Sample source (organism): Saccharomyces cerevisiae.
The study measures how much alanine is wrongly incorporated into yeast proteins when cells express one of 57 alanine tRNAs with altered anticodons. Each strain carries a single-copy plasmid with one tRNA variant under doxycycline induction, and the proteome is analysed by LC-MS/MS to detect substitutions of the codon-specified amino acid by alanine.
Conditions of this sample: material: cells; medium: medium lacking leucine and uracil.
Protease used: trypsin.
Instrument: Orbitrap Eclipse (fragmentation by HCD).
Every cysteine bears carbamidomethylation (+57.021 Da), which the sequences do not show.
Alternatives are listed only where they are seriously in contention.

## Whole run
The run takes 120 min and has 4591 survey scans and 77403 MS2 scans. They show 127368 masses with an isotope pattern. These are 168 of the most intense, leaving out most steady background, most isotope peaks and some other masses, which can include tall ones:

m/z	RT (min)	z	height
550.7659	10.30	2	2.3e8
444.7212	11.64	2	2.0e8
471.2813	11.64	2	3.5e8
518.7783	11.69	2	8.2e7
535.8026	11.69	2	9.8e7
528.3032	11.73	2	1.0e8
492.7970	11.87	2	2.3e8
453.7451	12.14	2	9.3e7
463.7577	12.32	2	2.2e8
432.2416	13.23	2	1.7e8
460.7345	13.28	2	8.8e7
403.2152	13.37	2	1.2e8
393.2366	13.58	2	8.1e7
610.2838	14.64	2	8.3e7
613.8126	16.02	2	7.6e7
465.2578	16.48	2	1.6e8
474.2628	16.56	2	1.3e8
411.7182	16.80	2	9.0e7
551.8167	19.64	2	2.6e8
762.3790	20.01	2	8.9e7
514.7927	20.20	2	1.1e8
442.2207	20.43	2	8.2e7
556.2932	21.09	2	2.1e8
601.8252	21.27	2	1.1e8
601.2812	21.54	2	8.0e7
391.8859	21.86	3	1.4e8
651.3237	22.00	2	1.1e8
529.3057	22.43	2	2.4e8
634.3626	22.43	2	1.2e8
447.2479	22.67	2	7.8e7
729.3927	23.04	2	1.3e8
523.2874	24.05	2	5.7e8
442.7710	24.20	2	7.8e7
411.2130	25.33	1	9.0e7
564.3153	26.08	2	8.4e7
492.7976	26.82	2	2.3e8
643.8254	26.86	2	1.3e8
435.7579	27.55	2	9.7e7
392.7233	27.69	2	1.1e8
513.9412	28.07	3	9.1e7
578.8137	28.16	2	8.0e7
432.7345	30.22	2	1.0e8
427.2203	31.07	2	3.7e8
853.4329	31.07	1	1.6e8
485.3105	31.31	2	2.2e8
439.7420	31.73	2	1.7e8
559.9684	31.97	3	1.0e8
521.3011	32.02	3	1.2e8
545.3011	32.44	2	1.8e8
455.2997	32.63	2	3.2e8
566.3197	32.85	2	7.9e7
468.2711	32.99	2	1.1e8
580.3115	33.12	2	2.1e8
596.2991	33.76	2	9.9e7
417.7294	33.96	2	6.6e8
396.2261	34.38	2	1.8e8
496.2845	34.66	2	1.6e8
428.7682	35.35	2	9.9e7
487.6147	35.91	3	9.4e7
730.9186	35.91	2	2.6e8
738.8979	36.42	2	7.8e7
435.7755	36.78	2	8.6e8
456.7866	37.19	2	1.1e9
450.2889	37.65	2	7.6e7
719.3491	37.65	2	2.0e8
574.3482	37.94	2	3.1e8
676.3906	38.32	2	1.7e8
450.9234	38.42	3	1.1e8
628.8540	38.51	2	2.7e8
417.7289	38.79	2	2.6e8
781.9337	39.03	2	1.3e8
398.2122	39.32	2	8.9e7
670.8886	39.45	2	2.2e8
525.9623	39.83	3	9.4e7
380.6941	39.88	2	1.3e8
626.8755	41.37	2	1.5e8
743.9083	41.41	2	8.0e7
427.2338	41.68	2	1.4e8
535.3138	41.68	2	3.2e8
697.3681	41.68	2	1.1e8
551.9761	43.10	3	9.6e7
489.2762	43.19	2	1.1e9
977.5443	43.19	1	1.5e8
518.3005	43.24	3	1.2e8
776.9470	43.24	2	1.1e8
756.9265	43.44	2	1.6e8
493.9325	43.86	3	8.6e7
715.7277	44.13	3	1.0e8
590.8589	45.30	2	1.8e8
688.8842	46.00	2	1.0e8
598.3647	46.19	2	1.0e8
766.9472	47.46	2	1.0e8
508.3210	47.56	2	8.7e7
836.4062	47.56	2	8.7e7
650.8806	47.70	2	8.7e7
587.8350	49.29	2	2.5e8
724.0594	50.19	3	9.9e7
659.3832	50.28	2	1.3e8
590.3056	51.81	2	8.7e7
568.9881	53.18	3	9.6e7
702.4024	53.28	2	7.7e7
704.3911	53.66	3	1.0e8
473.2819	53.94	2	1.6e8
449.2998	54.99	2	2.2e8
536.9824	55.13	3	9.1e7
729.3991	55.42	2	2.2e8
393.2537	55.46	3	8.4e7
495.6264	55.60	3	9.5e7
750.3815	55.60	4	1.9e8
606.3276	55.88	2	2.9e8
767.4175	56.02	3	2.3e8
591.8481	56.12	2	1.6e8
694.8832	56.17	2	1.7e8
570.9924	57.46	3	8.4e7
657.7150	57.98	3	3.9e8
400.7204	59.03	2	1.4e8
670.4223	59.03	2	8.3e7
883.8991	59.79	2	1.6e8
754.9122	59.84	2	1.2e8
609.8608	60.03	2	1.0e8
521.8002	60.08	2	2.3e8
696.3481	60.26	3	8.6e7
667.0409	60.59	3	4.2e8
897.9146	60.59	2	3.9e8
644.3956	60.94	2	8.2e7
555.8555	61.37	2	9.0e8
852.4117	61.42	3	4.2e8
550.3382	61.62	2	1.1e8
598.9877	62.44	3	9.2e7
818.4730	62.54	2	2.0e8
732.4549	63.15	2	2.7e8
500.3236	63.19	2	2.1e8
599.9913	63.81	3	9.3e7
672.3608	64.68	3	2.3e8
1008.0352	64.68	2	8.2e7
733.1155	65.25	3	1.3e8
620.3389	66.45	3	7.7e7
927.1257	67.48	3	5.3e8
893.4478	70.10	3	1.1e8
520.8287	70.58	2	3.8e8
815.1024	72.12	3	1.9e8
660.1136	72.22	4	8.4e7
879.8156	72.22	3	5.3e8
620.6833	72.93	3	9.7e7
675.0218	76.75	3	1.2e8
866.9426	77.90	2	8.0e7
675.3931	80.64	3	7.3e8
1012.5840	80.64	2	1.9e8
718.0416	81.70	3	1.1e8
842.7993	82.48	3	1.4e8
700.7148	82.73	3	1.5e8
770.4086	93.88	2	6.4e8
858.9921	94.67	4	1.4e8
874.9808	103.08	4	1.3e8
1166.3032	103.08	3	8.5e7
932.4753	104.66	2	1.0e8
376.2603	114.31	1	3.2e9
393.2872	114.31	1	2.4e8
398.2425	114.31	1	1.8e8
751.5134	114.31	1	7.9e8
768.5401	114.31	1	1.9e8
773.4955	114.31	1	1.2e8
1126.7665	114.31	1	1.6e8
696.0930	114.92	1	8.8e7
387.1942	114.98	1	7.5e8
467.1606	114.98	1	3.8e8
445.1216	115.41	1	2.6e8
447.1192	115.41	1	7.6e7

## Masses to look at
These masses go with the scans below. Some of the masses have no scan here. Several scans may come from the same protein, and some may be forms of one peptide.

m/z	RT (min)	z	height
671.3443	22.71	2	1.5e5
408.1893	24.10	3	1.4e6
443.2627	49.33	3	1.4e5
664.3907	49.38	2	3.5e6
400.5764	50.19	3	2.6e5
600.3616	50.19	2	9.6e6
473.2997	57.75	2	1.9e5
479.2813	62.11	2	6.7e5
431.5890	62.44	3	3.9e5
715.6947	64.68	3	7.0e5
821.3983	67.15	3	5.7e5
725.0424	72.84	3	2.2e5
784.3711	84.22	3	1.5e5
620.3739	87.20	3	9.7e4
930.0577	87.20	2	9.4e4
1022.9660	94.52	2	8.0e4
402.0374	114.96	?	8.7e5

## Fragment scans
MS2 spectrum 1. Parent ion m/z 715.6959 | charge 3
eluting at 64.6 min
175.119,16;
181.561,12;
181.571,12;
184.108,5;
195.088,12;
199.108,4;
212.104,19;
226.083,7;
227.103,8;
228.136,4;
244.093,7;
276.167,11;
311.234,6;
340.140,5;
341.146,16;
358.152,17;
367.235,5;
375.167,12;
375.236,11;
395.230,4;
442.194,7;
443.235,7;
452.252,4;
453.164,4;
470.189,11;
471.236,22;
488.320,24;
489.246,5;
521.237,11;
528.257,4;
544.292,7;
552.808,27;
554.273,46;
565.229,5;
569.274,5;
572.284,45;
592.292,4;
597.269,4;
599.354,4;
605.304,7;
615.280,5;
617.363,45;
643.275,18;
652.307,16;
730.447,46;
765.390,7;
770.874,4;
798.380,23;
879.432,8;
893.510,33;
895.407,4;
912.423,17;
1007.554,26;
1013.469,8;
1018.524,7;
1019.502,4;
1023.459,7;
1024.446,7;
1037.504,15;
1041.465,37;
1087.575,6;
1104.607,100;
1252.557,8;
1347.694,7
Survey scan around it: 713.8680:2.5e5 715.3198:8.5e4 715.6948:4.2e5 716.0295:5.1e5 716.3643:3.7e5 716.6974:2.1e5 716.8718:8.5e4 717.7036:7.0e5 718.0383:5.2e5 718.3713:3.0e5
Ions assigned: 175.12: y1 +R | 276.17: y2 +T | 375.24: y3 +V | 488.32: y4 +L | 617.36: y5 +E | 730.45: y6 +L | 893.51: y7 +Y | 1007.55: y8 +N | 1104.61: y9 +P | 552.81: y9++ | 1347.69: y11 +NE | 195.09: b2 +HG | 358.15: b3 +Y | 471.24: b4 +I | 572.28: b5 +T | 798.38: b7 +PE | 912.42: b8 +N | 1041.47: b9 +E | 521.24: b9++ | 1252.56: b11 +PN | 599.35: y5-H2O | 1087.58: y9-NH3 | 544.29: y9-NH3++ | 340.14: b3-H2O | 554.27: b5-H2O | 1023.46: b9-H2O | 1024.45: b9-NH3 | 1013.47: a9 | 184.11: internal PN-CO | 199.11: internal TP | 212.10: internal PN | 226.08: internal EN-H2O | 227.10: internal PE | 244.09: internal EN | 341.15: internal PEN | 375.17: internal PNY | 442.19: internal TPEN | 470.19: internal PENE
Proposed sequence: HGYITPENEPNYLELVTR
Confidence in the match: secure
From: Uncharacterized protein YJR142W (YJR142W, P47173)

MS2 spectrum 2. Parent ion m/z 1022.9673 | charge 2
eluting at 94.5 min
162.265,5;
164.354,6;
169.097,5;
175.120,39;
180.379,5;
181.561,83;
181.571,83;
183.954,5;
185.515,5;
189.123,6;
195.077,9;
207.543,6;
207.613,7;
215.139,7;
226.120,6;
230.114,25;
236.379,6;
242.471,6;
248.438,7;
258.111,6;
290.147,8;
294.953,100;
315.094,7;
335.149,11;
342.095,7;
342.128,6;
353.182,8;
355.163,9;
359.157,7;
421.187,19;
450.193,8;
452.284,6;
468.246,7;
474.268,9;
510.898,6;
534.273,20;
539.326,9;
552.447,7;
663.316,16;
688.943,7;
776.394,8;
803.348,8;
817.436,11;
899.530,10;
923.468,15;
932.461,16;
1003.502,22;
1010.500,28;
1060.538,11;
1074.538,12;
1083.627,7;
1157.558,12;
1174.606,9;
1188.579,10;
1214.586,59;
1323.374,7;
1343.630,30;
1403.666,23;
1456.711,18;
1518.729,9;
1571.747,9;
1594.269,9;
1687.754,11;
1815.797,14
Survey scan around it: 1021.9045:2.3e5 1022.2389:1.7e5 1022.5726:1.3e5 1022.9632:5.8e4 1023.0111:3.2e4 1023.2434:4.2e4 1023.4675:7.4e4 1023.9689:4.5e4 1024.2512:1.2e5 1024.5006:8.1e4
Ions assigned: 175.12: y1 +R | 290.15: y2 +D | 421.19: y3 +M | 534.27: y4 +I | 663.32: y5 +E | 776.39: y6 +L | 923.47: y7 +F | 1010.50: y8 +S | 1157.56: y9 +F | 1214.59: y10 +G | 1343.63: y11 +E | 1456.71: y12 +L | 1571.75: y13 +D | 1815.80: y15 +ED | 230.11: b2 +TQ | 359.16: b3 +E | 342.13: b3-NH3
Proposed sequence: TQEDDLEGFSFLEIMDR
Confidence in the match: secure
From: Uncharacterized protein YJR142W (YJR142W, P47173)

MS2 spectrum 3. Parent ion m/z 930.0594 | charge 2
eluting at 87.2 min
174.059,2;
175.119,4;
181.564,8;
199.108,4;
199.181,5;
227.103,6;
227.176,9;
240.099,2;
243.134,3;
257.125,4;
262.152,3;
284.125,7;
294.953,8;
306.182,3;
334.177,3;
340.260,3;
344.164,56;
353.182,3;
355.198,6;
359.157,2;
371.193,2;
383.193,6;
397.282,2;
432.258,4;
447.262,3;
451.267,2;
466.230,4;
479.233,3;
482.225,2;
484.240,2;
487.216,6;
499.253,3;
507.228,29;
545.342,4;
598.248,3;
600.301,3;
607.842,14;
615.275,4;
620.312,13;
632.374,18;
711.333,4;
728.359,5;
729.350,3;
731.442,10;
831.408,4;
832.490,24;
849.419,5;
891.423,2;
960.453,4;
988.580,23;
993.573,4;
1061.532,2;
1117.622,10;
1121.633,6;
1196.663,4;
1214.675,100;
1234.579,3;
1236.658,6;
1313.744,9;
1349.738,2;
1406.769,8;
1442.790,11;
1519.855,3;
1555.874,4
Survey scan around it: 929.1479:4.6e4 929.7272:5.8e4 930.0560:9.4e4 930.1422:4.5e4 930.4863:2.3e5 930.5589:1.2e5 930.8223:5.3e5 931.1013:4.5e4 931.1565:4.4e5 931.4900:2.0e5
Ions assigned: 175.12: y1 +R | 451.27: y3 +LY | 993.57: y8 | 1121.63: y10 +GA | 1236.66: y11 +D | 1349.74: y12 +L | 1406.77: y13 +G | 1519.86: y14 +L | 227.18: b2 +IL | 340.26: b3 +I | 199.18: a2
Proposed sequence: ILILGLDGAGK[Acetyl]TTILYR
Confidence in the match: probable
From: ADP-ribosylation factor-like protein 1 (ARL1, P38116)

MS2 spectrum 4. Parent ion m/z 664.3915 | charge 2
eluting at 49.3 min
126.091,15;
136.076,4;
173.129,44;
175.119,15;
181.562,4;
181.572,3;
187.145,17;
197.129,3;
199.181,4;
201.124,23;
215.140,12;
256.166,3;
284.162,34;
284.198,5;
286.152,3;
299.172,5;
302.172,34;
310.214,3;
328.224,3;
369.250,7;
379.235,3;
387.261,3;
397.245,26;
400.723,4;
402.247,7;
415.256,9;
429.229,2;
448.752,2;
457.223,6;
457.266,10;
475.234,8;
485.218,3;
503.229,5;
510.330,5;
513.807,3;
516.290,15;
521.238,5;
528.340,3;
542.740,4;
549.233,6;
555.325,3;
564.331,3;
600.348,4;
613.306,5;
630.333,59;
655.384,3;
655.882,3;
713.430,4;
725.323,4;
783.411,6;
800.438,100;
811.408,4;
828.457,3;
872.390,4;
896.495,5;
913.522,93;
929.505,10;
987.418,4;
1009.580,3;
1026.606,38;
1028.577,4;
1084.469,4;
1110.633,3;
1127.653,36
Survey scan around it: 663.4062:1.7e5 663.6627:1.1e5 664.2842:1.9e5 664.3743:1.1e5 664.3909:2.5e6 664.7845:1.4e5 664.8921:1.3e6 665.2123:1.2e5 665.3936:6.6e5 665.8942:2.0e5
Ions assigned: 175.12: y1 +R | 402.25: y3 +VQ | 516.29: y4 +N | 630.33: y5 +N | 800.44: y6 +K[Acetyl] | 400.72: y6++ | 913.52: y7 +L | 457.27: y7++ | 1026.61: y8 +L | 513.81: y8++ | 1127.65: y9 +T | 564.33: y9++ | 201.12: b2 +SL | 302.17: b3 +T | 415.26: b4 +L | 528.34: b5 +L | 286.15: y2-NH3 | 613.31: y5-NH3 | 783.41: y6-NH3 | 896.50: y7-NH3 | 448.75: y7-NH3++ | 1009.58: y8-NH3 | 1110.63: y9-NH3 | 555.33: y9-H2O++ | 284.16: b3-H2O | 397.25: b4-H2O | 510.33: b5-H2O | 173.13: a2 | 387.26: a4 | 655.38: p-H2O++ | 655.88: p-NH3++ | 187.15: internal LT-CO | 197.13: internal LT-H2O | 215.14: internal LT | 284.20: internal LK[Acetyl] | 310.21: internal LTL-H2O | 328.22: internal LTL | 126.09: imm(K(ac)-NH3)
Proposed sequence: SLTLLK[Acetyl]NNVQR
Confidence in the match: secure
From: Inosine-5'-monophosphate dehydrogenase 2 (IMD2, P38697)

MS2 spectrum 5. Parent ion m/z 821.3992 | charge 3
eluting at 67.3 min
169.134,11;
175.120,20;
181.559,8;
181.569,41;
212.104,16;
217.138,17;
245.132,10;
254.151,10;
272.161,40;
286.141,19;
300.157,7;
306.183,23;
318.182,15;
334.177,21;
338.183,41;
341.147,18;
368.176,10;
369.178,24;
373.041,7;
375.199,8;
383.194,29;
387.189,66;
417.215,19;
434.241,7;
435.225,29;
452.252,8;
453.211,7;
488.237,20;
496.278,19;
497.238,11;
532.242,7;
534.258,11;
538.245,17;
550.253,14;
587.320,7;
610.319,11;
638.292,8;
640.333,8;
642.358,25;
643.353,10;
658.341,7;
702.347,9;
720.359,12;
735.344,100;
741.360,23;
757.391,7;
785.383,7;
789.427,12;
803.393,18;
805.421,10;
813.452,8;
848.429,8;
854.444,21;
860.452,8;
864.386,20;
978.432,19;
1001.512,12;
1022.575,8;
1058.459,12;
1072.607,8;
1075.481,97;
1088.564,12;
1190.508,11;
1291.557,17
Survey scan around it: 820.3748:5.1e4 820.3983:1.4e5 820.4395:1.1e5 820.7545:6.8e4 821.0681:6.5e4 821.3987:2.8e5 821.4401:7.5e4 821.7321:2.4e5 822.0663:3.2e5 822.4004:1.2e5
Ions assigned: 175.12: y1 +R | 338.18: y2 +Y | 453.21: y3 +D | 638.29: y5 +AN | 735.34: y6 +P | 368.18: y6++ | 864.39: y7 +E | 978.43: y8 +N | 1075.48: y9 +P | 538.25: y9++ | 1190.51: y10 +D | 1291.56: y11 +T | 245.13: b2 +IM | 741.36: b6 | 854.44: b7 +I | 1001.51: b8 +F | 1058.46: y9-NH3 | 217.14: a2 | 341.15: internal PNE | 369.18: internal K[Acetyl]TD-H2O | 383.19: internal PDK[Acetyl] | 387.19: internal K[Acetyl]TD | 496.28: internal PDK[Acetyl]I | 497.24: internal NPDK[Acetyl] | 534.26: internal FK[Acetyl]TD | 813.45: internal PDK[Acetyl]IFK[Acetyl]
Proposed sequence: IMNPDK[Acetyl]IFK[Acetyl]TDPNEPANDYR
Confidence in the match: probable
From: D-lactate dehydrogenase [cytochrome] 1, mitochondrial (DLD1, P32891)

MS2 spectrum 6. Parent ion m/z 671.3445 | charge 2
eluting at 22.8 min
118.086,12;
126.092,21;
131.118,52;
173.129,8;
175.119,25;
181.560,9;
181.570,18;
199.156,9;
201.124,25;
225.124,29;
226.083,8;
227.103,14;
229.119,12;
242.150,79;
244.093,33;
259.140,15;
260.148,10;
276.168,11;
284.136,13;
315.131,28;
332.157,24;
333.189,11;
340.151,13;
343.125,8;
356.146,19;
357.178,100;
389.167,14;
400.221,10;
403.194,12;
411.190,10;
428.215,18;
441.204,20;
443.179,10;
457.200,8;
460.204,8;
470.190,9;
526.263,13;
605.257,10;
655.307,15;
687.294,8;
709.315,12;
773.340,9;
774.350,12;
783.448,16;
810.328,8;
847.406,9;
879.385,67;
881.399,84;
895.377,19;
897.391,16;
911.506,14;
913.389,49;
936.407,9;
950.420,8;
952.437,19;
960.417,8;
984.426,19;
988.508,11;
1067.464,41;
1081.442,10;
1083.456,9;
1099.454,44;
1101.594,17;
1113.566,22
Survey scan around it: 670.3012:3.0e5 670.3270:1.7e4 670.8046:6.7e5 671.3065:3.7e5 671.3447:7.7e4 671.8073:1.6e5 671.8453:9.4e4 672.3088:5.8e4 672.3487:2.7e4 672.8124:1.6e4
Ions assigned: 175.12: y1 +R | 783.45: y6 | 911.51: y8 +GA | 1113.57: y10 +SD | 229.12: b2 +EV | 470.19: b5-H2O | 201.12: a2 | 126.09: imm(K(ac)-NH3)
Proposed sequence: EVSDGAINK[Acetyl]NPR
Confidence in the match: probable
From: Protein SSH4 (SSH4, P32343)

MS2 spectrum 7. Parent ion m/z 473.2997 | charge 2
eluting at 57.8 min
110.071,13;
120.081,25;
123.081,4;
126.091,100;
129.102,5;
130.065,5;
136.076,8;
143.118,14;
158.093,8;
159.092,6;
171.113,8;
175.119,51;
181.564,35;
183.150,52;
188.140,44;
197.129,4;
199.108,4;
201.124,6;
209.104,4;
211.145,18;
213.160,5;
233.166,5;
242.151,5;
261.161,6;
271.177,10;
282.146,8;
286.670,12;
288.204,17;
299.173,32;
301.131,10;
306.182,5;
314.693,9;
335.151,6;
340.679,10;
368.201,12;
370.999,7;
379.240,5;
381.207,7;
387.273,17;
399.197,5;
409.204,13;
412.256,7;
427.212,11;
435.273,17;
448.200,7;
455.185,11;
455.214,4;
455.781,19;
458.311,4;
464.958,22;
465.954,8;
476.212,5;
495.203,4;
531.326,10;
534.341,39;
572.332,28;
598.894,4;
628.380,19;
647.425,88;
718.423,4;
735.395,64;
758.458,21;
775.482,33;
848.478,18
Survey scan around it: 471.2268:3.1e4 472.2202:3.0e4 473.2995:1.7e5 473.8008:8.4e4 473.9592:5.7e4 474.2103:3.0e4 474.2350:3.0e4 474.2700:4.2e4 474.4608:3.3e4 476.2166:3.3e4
Ions assigned: 175.12: y1 +R | 288.20: y2 +L | 387.27: y3 +V | 534.34: y4 +F | 647.43: y5 +L | 775.48: y6 +Q | 299.17: b2 +K[Acetyl]Q | 412.26: b3 +L | 158.09: y1-NH3 | 758.46: y6-NH3 | 282.15: b2-NH3 | 143.12: a1 | 271.18: a2 | 120.08: imm(F) | 126.09: imm(K(ac)-NH3)
Proposed sequence: K[Acetyl]QLFVLR
Confidence in the match: secure
From: Trafficking protein particle complex II-specific subunit 120 (TRS120, Q04183)

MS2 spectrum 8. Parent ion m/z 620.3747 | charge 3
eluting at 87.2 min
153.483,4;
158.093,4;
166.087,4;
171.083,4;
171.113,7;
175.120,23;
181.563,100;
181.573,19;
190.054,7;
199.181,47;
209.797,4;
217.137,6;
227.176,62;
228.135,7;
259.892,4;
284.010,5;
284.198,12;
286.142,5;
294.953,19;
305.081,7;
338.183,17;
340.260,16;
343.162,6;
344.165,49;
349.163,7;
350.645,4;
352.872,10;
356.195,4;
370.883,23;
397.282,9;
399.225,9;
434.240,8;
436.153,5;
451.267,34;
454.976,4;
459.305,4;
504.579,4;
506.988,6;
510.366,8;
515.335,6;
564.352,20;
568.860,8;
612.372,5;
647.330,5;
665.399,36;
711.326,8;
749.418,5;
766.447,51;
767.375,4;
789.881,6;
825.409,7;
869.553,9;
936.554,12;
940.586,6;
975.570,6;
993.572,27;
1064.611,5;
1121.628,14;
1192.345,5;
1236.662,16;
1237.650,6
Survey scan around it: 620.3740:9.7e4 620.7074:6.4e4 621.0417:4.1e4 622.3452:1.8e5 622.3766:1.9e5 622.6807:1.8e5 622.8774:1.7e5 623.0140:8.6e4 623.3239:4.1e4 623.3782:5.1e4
The same neutral mass as scan 3, at another charge and at about the same time. Recurring here: that scan's b2, b3, y1, y3, y8, y10 and y11.
Ions assigned: 175.12: y1 +R | 338.18: y2 +Y | 451.27: y3 +L | 564.35: y4 +I | 665.40: y5 +T | 766.45: y6 +T | 936.55: y7 +K[Acetyl] | 993.57: y8 +G | 1064.61: y9 +A | 1121.63: y10 +G | 1236.66: y11 +D | 227.18: b2 +IL | 340.26: b3 +I | 510.37: b5 +LG | 158.09: y1-NH3 | 434.24: y3-NH3 | 749.42: y6-NH3 | 975.57: y8-H2O | 199.18: a2 | 171.11: internal LG | 228.14: internal GK[Acetyl] | 284.20: internal ILG | 286.14: internal GLD | 343.16: internal GLDG | 356.20: internal GAGK[Acetyl] | 397.28: internal LILG | 399.23: internal LGLD
Proposed sequence: ILILGLDGAGK[Acetyl]TTILYR
Confidence in the match: secure
From: ADP-ribosylation factor-like protein 1 (ARL1, P38116)

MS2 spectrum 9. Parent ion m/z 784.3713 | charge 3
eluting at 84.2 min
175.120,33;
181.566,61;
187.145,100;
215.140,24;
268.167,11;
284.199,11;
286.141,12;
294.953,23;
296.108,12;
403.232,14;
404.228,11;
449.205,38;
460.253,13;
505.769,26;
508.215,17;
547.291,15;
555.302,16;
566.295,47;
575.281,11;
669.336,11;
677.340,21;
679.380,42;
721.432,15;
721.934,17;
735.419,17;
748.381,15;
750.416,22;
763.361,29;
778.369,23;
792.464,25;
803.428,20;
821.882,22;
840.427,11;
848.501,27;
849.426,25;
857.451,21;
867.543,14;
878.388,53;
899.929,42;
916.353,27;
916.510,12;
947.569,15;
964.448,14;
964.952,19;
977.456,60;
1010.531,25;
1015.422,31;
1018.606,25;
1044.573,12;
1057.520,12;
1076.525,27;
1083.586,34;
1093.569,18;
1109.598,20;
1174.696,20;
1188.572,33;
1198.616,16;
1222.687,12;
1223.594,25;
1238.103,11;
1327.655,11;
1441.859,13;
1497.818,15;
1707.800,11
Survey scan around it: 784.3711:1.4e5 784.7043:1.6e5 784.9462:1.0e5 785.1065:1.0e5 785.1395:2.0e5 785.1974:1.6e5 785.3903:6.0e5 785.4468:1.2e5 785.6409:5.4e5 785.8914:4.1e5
Ions assigned: 175.12: y1 +R | 460.25: y3 +K[Acetyl]D | 575.28: y4 +D | 763.36: y6 +ST | 878.39: y7 +D | 977.46: y8 +V | 1076.53: y9 +V | 1223.59: y10 +F | 916.35: b8 | 1015.42: b9 +V | 296.11: a2 | 778.37: p-H2O+++ | 284.20: internal AVI
Proposed sequence: CYYADTAAVIFVVDSTDK[Acetyl]DR
Confidence in the match: secure
From: ADP-ribosylation factor-like protein 1 (ARL1, P38116)

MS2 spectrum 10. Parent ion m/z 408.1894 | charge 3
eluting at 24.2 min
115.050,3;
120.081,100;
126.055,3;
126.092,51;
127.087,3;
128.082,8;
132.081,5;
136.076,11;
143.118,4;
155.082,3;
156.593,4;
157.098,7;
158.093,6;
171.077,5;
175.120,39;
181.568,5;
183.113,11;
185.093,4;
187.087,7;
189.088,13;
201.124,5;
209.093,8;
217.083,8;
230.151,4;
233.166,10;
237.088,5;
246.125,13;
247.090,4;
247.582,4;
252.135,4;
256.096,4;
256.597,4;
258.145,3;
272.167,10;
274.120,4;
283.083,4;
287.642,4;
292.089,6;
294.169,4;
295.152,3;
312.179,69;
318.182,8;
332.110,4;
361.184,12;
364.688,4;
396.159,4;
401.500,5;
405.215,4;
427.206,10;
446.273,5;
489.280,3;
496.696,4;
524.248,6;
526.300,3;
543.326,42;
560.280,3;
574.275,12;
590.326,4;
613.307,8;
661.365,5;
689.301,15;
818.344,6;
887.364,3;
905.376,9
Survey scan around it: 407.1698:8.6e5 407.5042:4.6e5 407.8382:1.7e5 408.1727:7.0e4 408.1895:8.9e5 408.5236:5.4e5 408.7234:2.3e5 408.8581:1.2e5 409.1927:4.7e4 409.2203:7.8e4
Ions assigned: 175.12: y1 +R | 312.18: y2 +H | 156.59: y2++ | 427.21: y3 +D | 574.28: y4 +F | 287.64: y4++ | 689.30: y5 +D | 818.34: y6 +E | 905.38: y7 +S | 318.18: b2 +FK[Acetyl] | 405.22: b3 +S | 158.09: y1-NH3 | 294.17: y2-H2O | 295.15: y2-NH3 | 887.36: y7-H2O | 189.09: internal SE-CO | 217.08: internal SE | 230.15: internal K[Acetyl]S-CO | 258.15: internal K[Acetyl]S | 332.11: internal SED | 120.08: imm(F) | 126.09: imm(K(ac)-NH3) | 143.12: imm(K(ac))
Proposed sequence: FK[Acetyl]SEDFDHR
Confidence in the match: secure
From: Uncharacterized protein YJR142W (YJR142W, P47173)

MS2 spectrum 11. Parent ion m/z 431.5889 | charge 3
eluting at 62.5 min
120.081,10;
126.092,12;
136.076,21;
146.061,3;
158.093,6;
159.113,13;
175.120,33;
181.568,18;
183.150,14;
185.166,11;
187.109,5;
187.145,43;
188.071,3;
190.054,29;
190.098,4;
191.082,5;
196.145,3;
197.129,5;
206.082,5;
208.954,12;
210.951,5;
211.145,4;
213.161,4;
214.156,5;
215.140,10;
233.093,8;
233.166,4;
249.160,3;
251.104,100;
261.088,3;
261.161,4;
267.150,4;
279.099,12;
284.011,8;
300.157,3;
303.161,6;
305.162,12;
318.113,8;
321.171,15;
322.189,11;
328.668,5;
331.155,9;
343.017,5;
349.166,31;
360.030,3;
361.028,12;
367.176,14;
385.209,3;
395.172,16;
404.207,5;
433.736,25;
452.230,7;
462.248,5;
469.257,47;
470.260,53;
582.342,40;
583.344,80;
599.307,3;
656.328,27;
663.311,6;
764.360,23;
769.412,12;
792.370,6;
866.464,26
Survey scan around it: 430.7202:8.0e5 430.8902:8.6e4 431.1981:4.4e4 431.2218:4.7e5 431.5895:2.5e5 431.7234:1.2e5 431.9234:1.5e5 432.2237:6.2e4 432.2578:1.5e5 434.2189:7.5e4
Ions assigned: 175.12: y1 +R | 462.25: y3 +WT | 599.31: y4 +H | 300.16: y4++ | 656.33: y5 +G | 328.67: y5++ | 769.41: y6 +I | 385.21: y6++ | 866.46: y7 +P | 433.74: y7++ | 215.14: b2 +TL | 158.09: y1-NH3 | 197.13: b2-H2O | 187.15: a2
Proposed sequence: TLVIPIGHWTR
Confidence in the match: secure
From: Trafficking protein particle complex II-specific subunit 120 (TRS120, Q04183)

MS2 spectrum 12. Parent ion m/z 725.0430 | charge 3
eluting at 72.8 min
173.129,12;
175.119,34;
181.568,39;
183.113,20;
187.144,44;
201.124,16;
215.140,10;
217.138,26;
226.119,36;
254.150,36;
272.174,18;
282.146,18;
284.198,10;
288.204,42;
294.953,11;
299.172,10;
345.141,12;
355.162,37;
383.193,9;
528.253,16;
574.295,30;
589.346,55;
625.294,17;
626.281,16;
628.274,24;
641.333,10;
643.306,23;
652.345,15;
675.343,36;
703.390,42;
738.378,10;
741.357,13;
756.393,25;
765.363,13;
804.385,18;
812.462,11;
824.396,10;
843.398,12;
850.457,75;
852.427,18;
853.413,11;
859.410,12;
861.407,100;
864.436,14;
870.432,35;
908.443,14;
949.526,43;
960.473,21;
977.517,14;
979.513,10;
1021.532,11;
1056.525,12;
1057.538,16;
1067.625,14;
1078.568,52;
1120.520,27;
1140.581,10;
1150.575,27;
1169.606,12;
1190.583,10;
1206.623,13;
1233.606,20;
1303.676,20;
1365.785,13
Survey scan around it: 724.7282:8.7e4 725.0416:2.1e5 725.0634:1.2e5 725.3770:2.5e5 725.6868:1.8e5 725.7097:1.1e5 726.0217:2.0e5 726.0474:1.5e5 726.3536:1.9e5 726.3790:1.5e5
Ions assigned: 175.12: y1 +R | 589.35: y4 +PFK[Acetyl] | 703.39: y5 +N | 850.46: y6 +F | 949.53: y7 +V | 1078.57: y8 +E | 1206.62: y9 +Q | 1303.68: y10 +P | 652.35: y10++ | 299.17: b2 +QK[Acetyl] | 643.31: b5 +TQD | 756.39: b6 +I | 870.43: b7 +N | 282.15: b2-NH3 | 383.19: b3-NH3 | 625.29: b5-H2O | 626.28: b5-NH3 | 738.38: b6-H2O | 852.43: b7-H2O | 853.41: b7-NH3 | 345.14: internal TQD | 355.16: internal PQE
Proposed sequence: QK[Acetyl]TQDINPQEVFNPFK[Acetyl]R
Confidence in the match: probable
From: Trafficking protein particle complex II-specific subunit 120 (TRS120, Q04183)

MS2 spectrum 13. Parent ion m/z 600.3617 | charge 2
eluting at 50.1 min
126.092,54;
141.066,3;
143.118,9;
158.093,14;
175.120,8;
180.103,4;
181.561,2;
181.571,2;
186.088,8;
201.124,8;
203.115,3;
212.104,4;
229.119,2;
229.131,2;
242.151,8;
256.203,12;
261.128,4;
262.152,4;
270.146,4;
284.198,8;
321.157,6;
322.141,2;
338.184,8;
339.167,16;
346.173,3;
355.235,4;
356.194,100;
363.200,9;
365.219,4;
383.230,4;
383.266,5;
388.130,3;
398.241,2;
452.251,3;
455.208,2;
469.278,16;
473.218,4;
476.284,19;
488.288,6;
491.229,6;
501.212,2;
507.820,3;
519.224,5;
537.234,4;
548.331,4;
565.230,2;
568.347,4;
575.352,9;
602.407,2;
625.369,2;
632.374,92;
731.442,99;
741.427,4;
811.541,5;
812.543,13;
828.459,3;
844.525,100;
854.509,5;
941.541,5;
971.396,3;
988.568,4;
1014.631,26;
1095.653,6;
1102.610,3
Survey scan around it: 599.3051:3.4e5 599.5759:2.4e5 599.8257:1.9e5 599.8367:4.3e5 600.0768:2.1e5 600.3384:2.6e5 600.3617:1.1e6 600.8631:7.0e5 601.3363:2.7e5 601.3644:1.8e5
Ions assigned: 175.12: y1 +R | 262.15: y2 +S | 363.20: y3 +T | 476.28: y4 +I | 575.35: y5 +V | 632.37: y6 +G | 731.44: y7 +V | 844.53: y8 +L | 1014.63: y9 +K[Acetyl] | 507.82: y9++ | 186.09: b2 +NA | 356.19: b3 +K[Acetyl] | 469.28: b4 +L | 568.35: b5 +V | 625.37: b6 +G | 346.17: y3-NH3 | 338.18: b3-H2O | 339.17: b3-NH3 | 452.25: b4-NH3 | 158.09: a2 | 242.15: internal AK[Acetyl] | 256.20: internal K[Acetyl]L-CO | 284.20: internal K[Acetyl]L | 355.24: internal AK[Acetyl]L | 383.27: internal K[Acetyl]LV | 126.09: imm(K(ac)-NH3) | 143.12: imm(K(ac))
Proposed sequence: NAK[Acetyl]LVGVITSR
Confidence in the match: secure
From: Inosine-5'-monophosphate dehydrogenase 2 (IMD2, P38697)

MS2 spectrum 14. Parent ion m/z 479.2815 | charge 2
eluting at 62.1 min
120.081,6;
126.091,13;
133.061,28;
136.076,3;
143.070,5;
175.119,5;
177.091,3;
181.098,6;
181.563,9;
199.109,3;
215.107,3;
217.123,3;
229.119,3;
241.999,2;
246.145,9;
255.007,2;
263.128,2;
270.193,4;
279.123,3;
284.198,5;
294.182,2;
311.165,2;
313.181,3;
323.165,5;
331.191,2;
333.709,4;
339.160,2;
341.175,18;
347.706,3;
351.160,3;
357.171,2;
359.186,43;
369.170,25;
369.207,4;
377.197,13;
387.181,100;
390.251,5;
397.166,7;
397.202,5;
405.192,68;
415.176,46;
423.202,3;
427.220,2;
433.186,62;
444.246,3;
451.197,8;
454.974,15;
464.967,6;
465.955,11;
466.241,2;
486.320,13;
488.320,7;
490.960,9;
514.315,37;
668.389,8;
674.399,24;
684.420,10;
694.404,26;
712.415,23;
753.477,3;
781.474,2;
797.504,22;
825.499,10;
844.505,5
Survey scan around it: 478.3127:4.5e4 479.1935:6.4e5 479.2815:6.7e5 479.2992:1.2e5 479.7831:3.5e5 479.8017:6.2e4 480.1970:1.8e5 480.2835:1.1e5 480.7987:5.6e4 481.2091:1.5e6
Ions assigned: 133.06: y1 +N | 246.15: y2 +L | 444.25: y4 +PT | 270.19: b2 +RL | 514.32: b4 +PF | 712.42: b6 +PT | 825.50: b7 +L | 229.12: y2-NH3 | 427.22: y4-NH3 | 694.40: b6-H2O | 347.71: b6-H2O++ | 486.32: a4 | 684.42: a6 | 797.50: a7 | 120.08: imm(F)
Proposed sequence: RLPFPTLN
Confidence in the match: probable
From: Uncharacterized protein YJR142W (YJR142W, P47173)

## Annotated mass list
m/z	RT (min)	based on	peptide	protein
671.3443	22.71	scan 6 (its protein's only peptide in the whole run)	EVSDGAINK[Acetyl]NPR	SSH4 (rests on one peptide)
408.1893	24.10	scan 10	FK[Acetyl]SEDFDHR	YJR142W
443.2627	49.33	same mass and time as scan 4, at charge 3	SLTLLK[Acetyl]NNVQR	IMD2
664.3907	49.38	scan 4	SLTLLK[Acetyl]NNVQR	IMD2
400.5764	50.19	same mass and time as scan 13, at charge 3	NAK[Acetyl]LVGVITSR	IMD2
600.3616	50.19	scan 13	NAK[Acetyl]LVGVITSR	IMD2
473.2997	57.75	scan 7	K[Acetyl]QLFVLR	TRS120
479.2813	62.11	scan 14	RLPFPTLN	YJR142W
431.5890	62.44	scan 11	TLVIPIGHWTR	TRS120
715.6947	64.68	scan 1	HGYITPENEPNYLELVTR	YJR142W
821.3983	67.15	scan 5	IMNPDK[Acetyl]IFK[Acetyl]TDPNEPANDYR	DLD1
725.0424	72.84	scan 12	QK[Acetyl]TQDINPQEVFNPFK[Acetyl]R	TRS120
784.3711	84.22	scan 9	CYYADTAAVIFVVDSTDK[Acetyl]DR	ARL1
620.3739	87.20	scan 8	ILILGLDGAGK[Acetyl]TTILYR	ARL1
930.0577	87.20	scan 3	ILILGLDGAGK[Acetyl]TTILYR	ARL1
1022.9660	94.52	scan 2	TQEDDLEGFSFLEIMDR	YJR142W
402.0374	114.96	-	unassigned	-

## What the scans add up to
- Scans 1, 2, 10 and 14: 4 peptides of Uncharacterized protein YJR142W (YJR142W, P47173). These scans cover residues 16-32, 95-103, 314-331 and 335-342 of its 342 residues.
- Scans 3, 8 and 9: 2 peptides of ADP-ribosylation factor-like protein 1 (ARL1, P38116). These scans cover residues 21-37 and 81-100 of its 183 residues.
- Scans 4 and 13: 2 peptides of Inosine-5'-monophosphate dehydrogenase 2 (IMD2, P38697). These scans cover residues 158-168 and 483-493 of its 523 residues.
- Scans 7, 11 and 12: 3 peptides of Trafficking protein particle complex II-specific subunit 120 (TRS120, Q04183). These scans cover residues 18-28, 529-535 and 688-704 of its 1289 residues.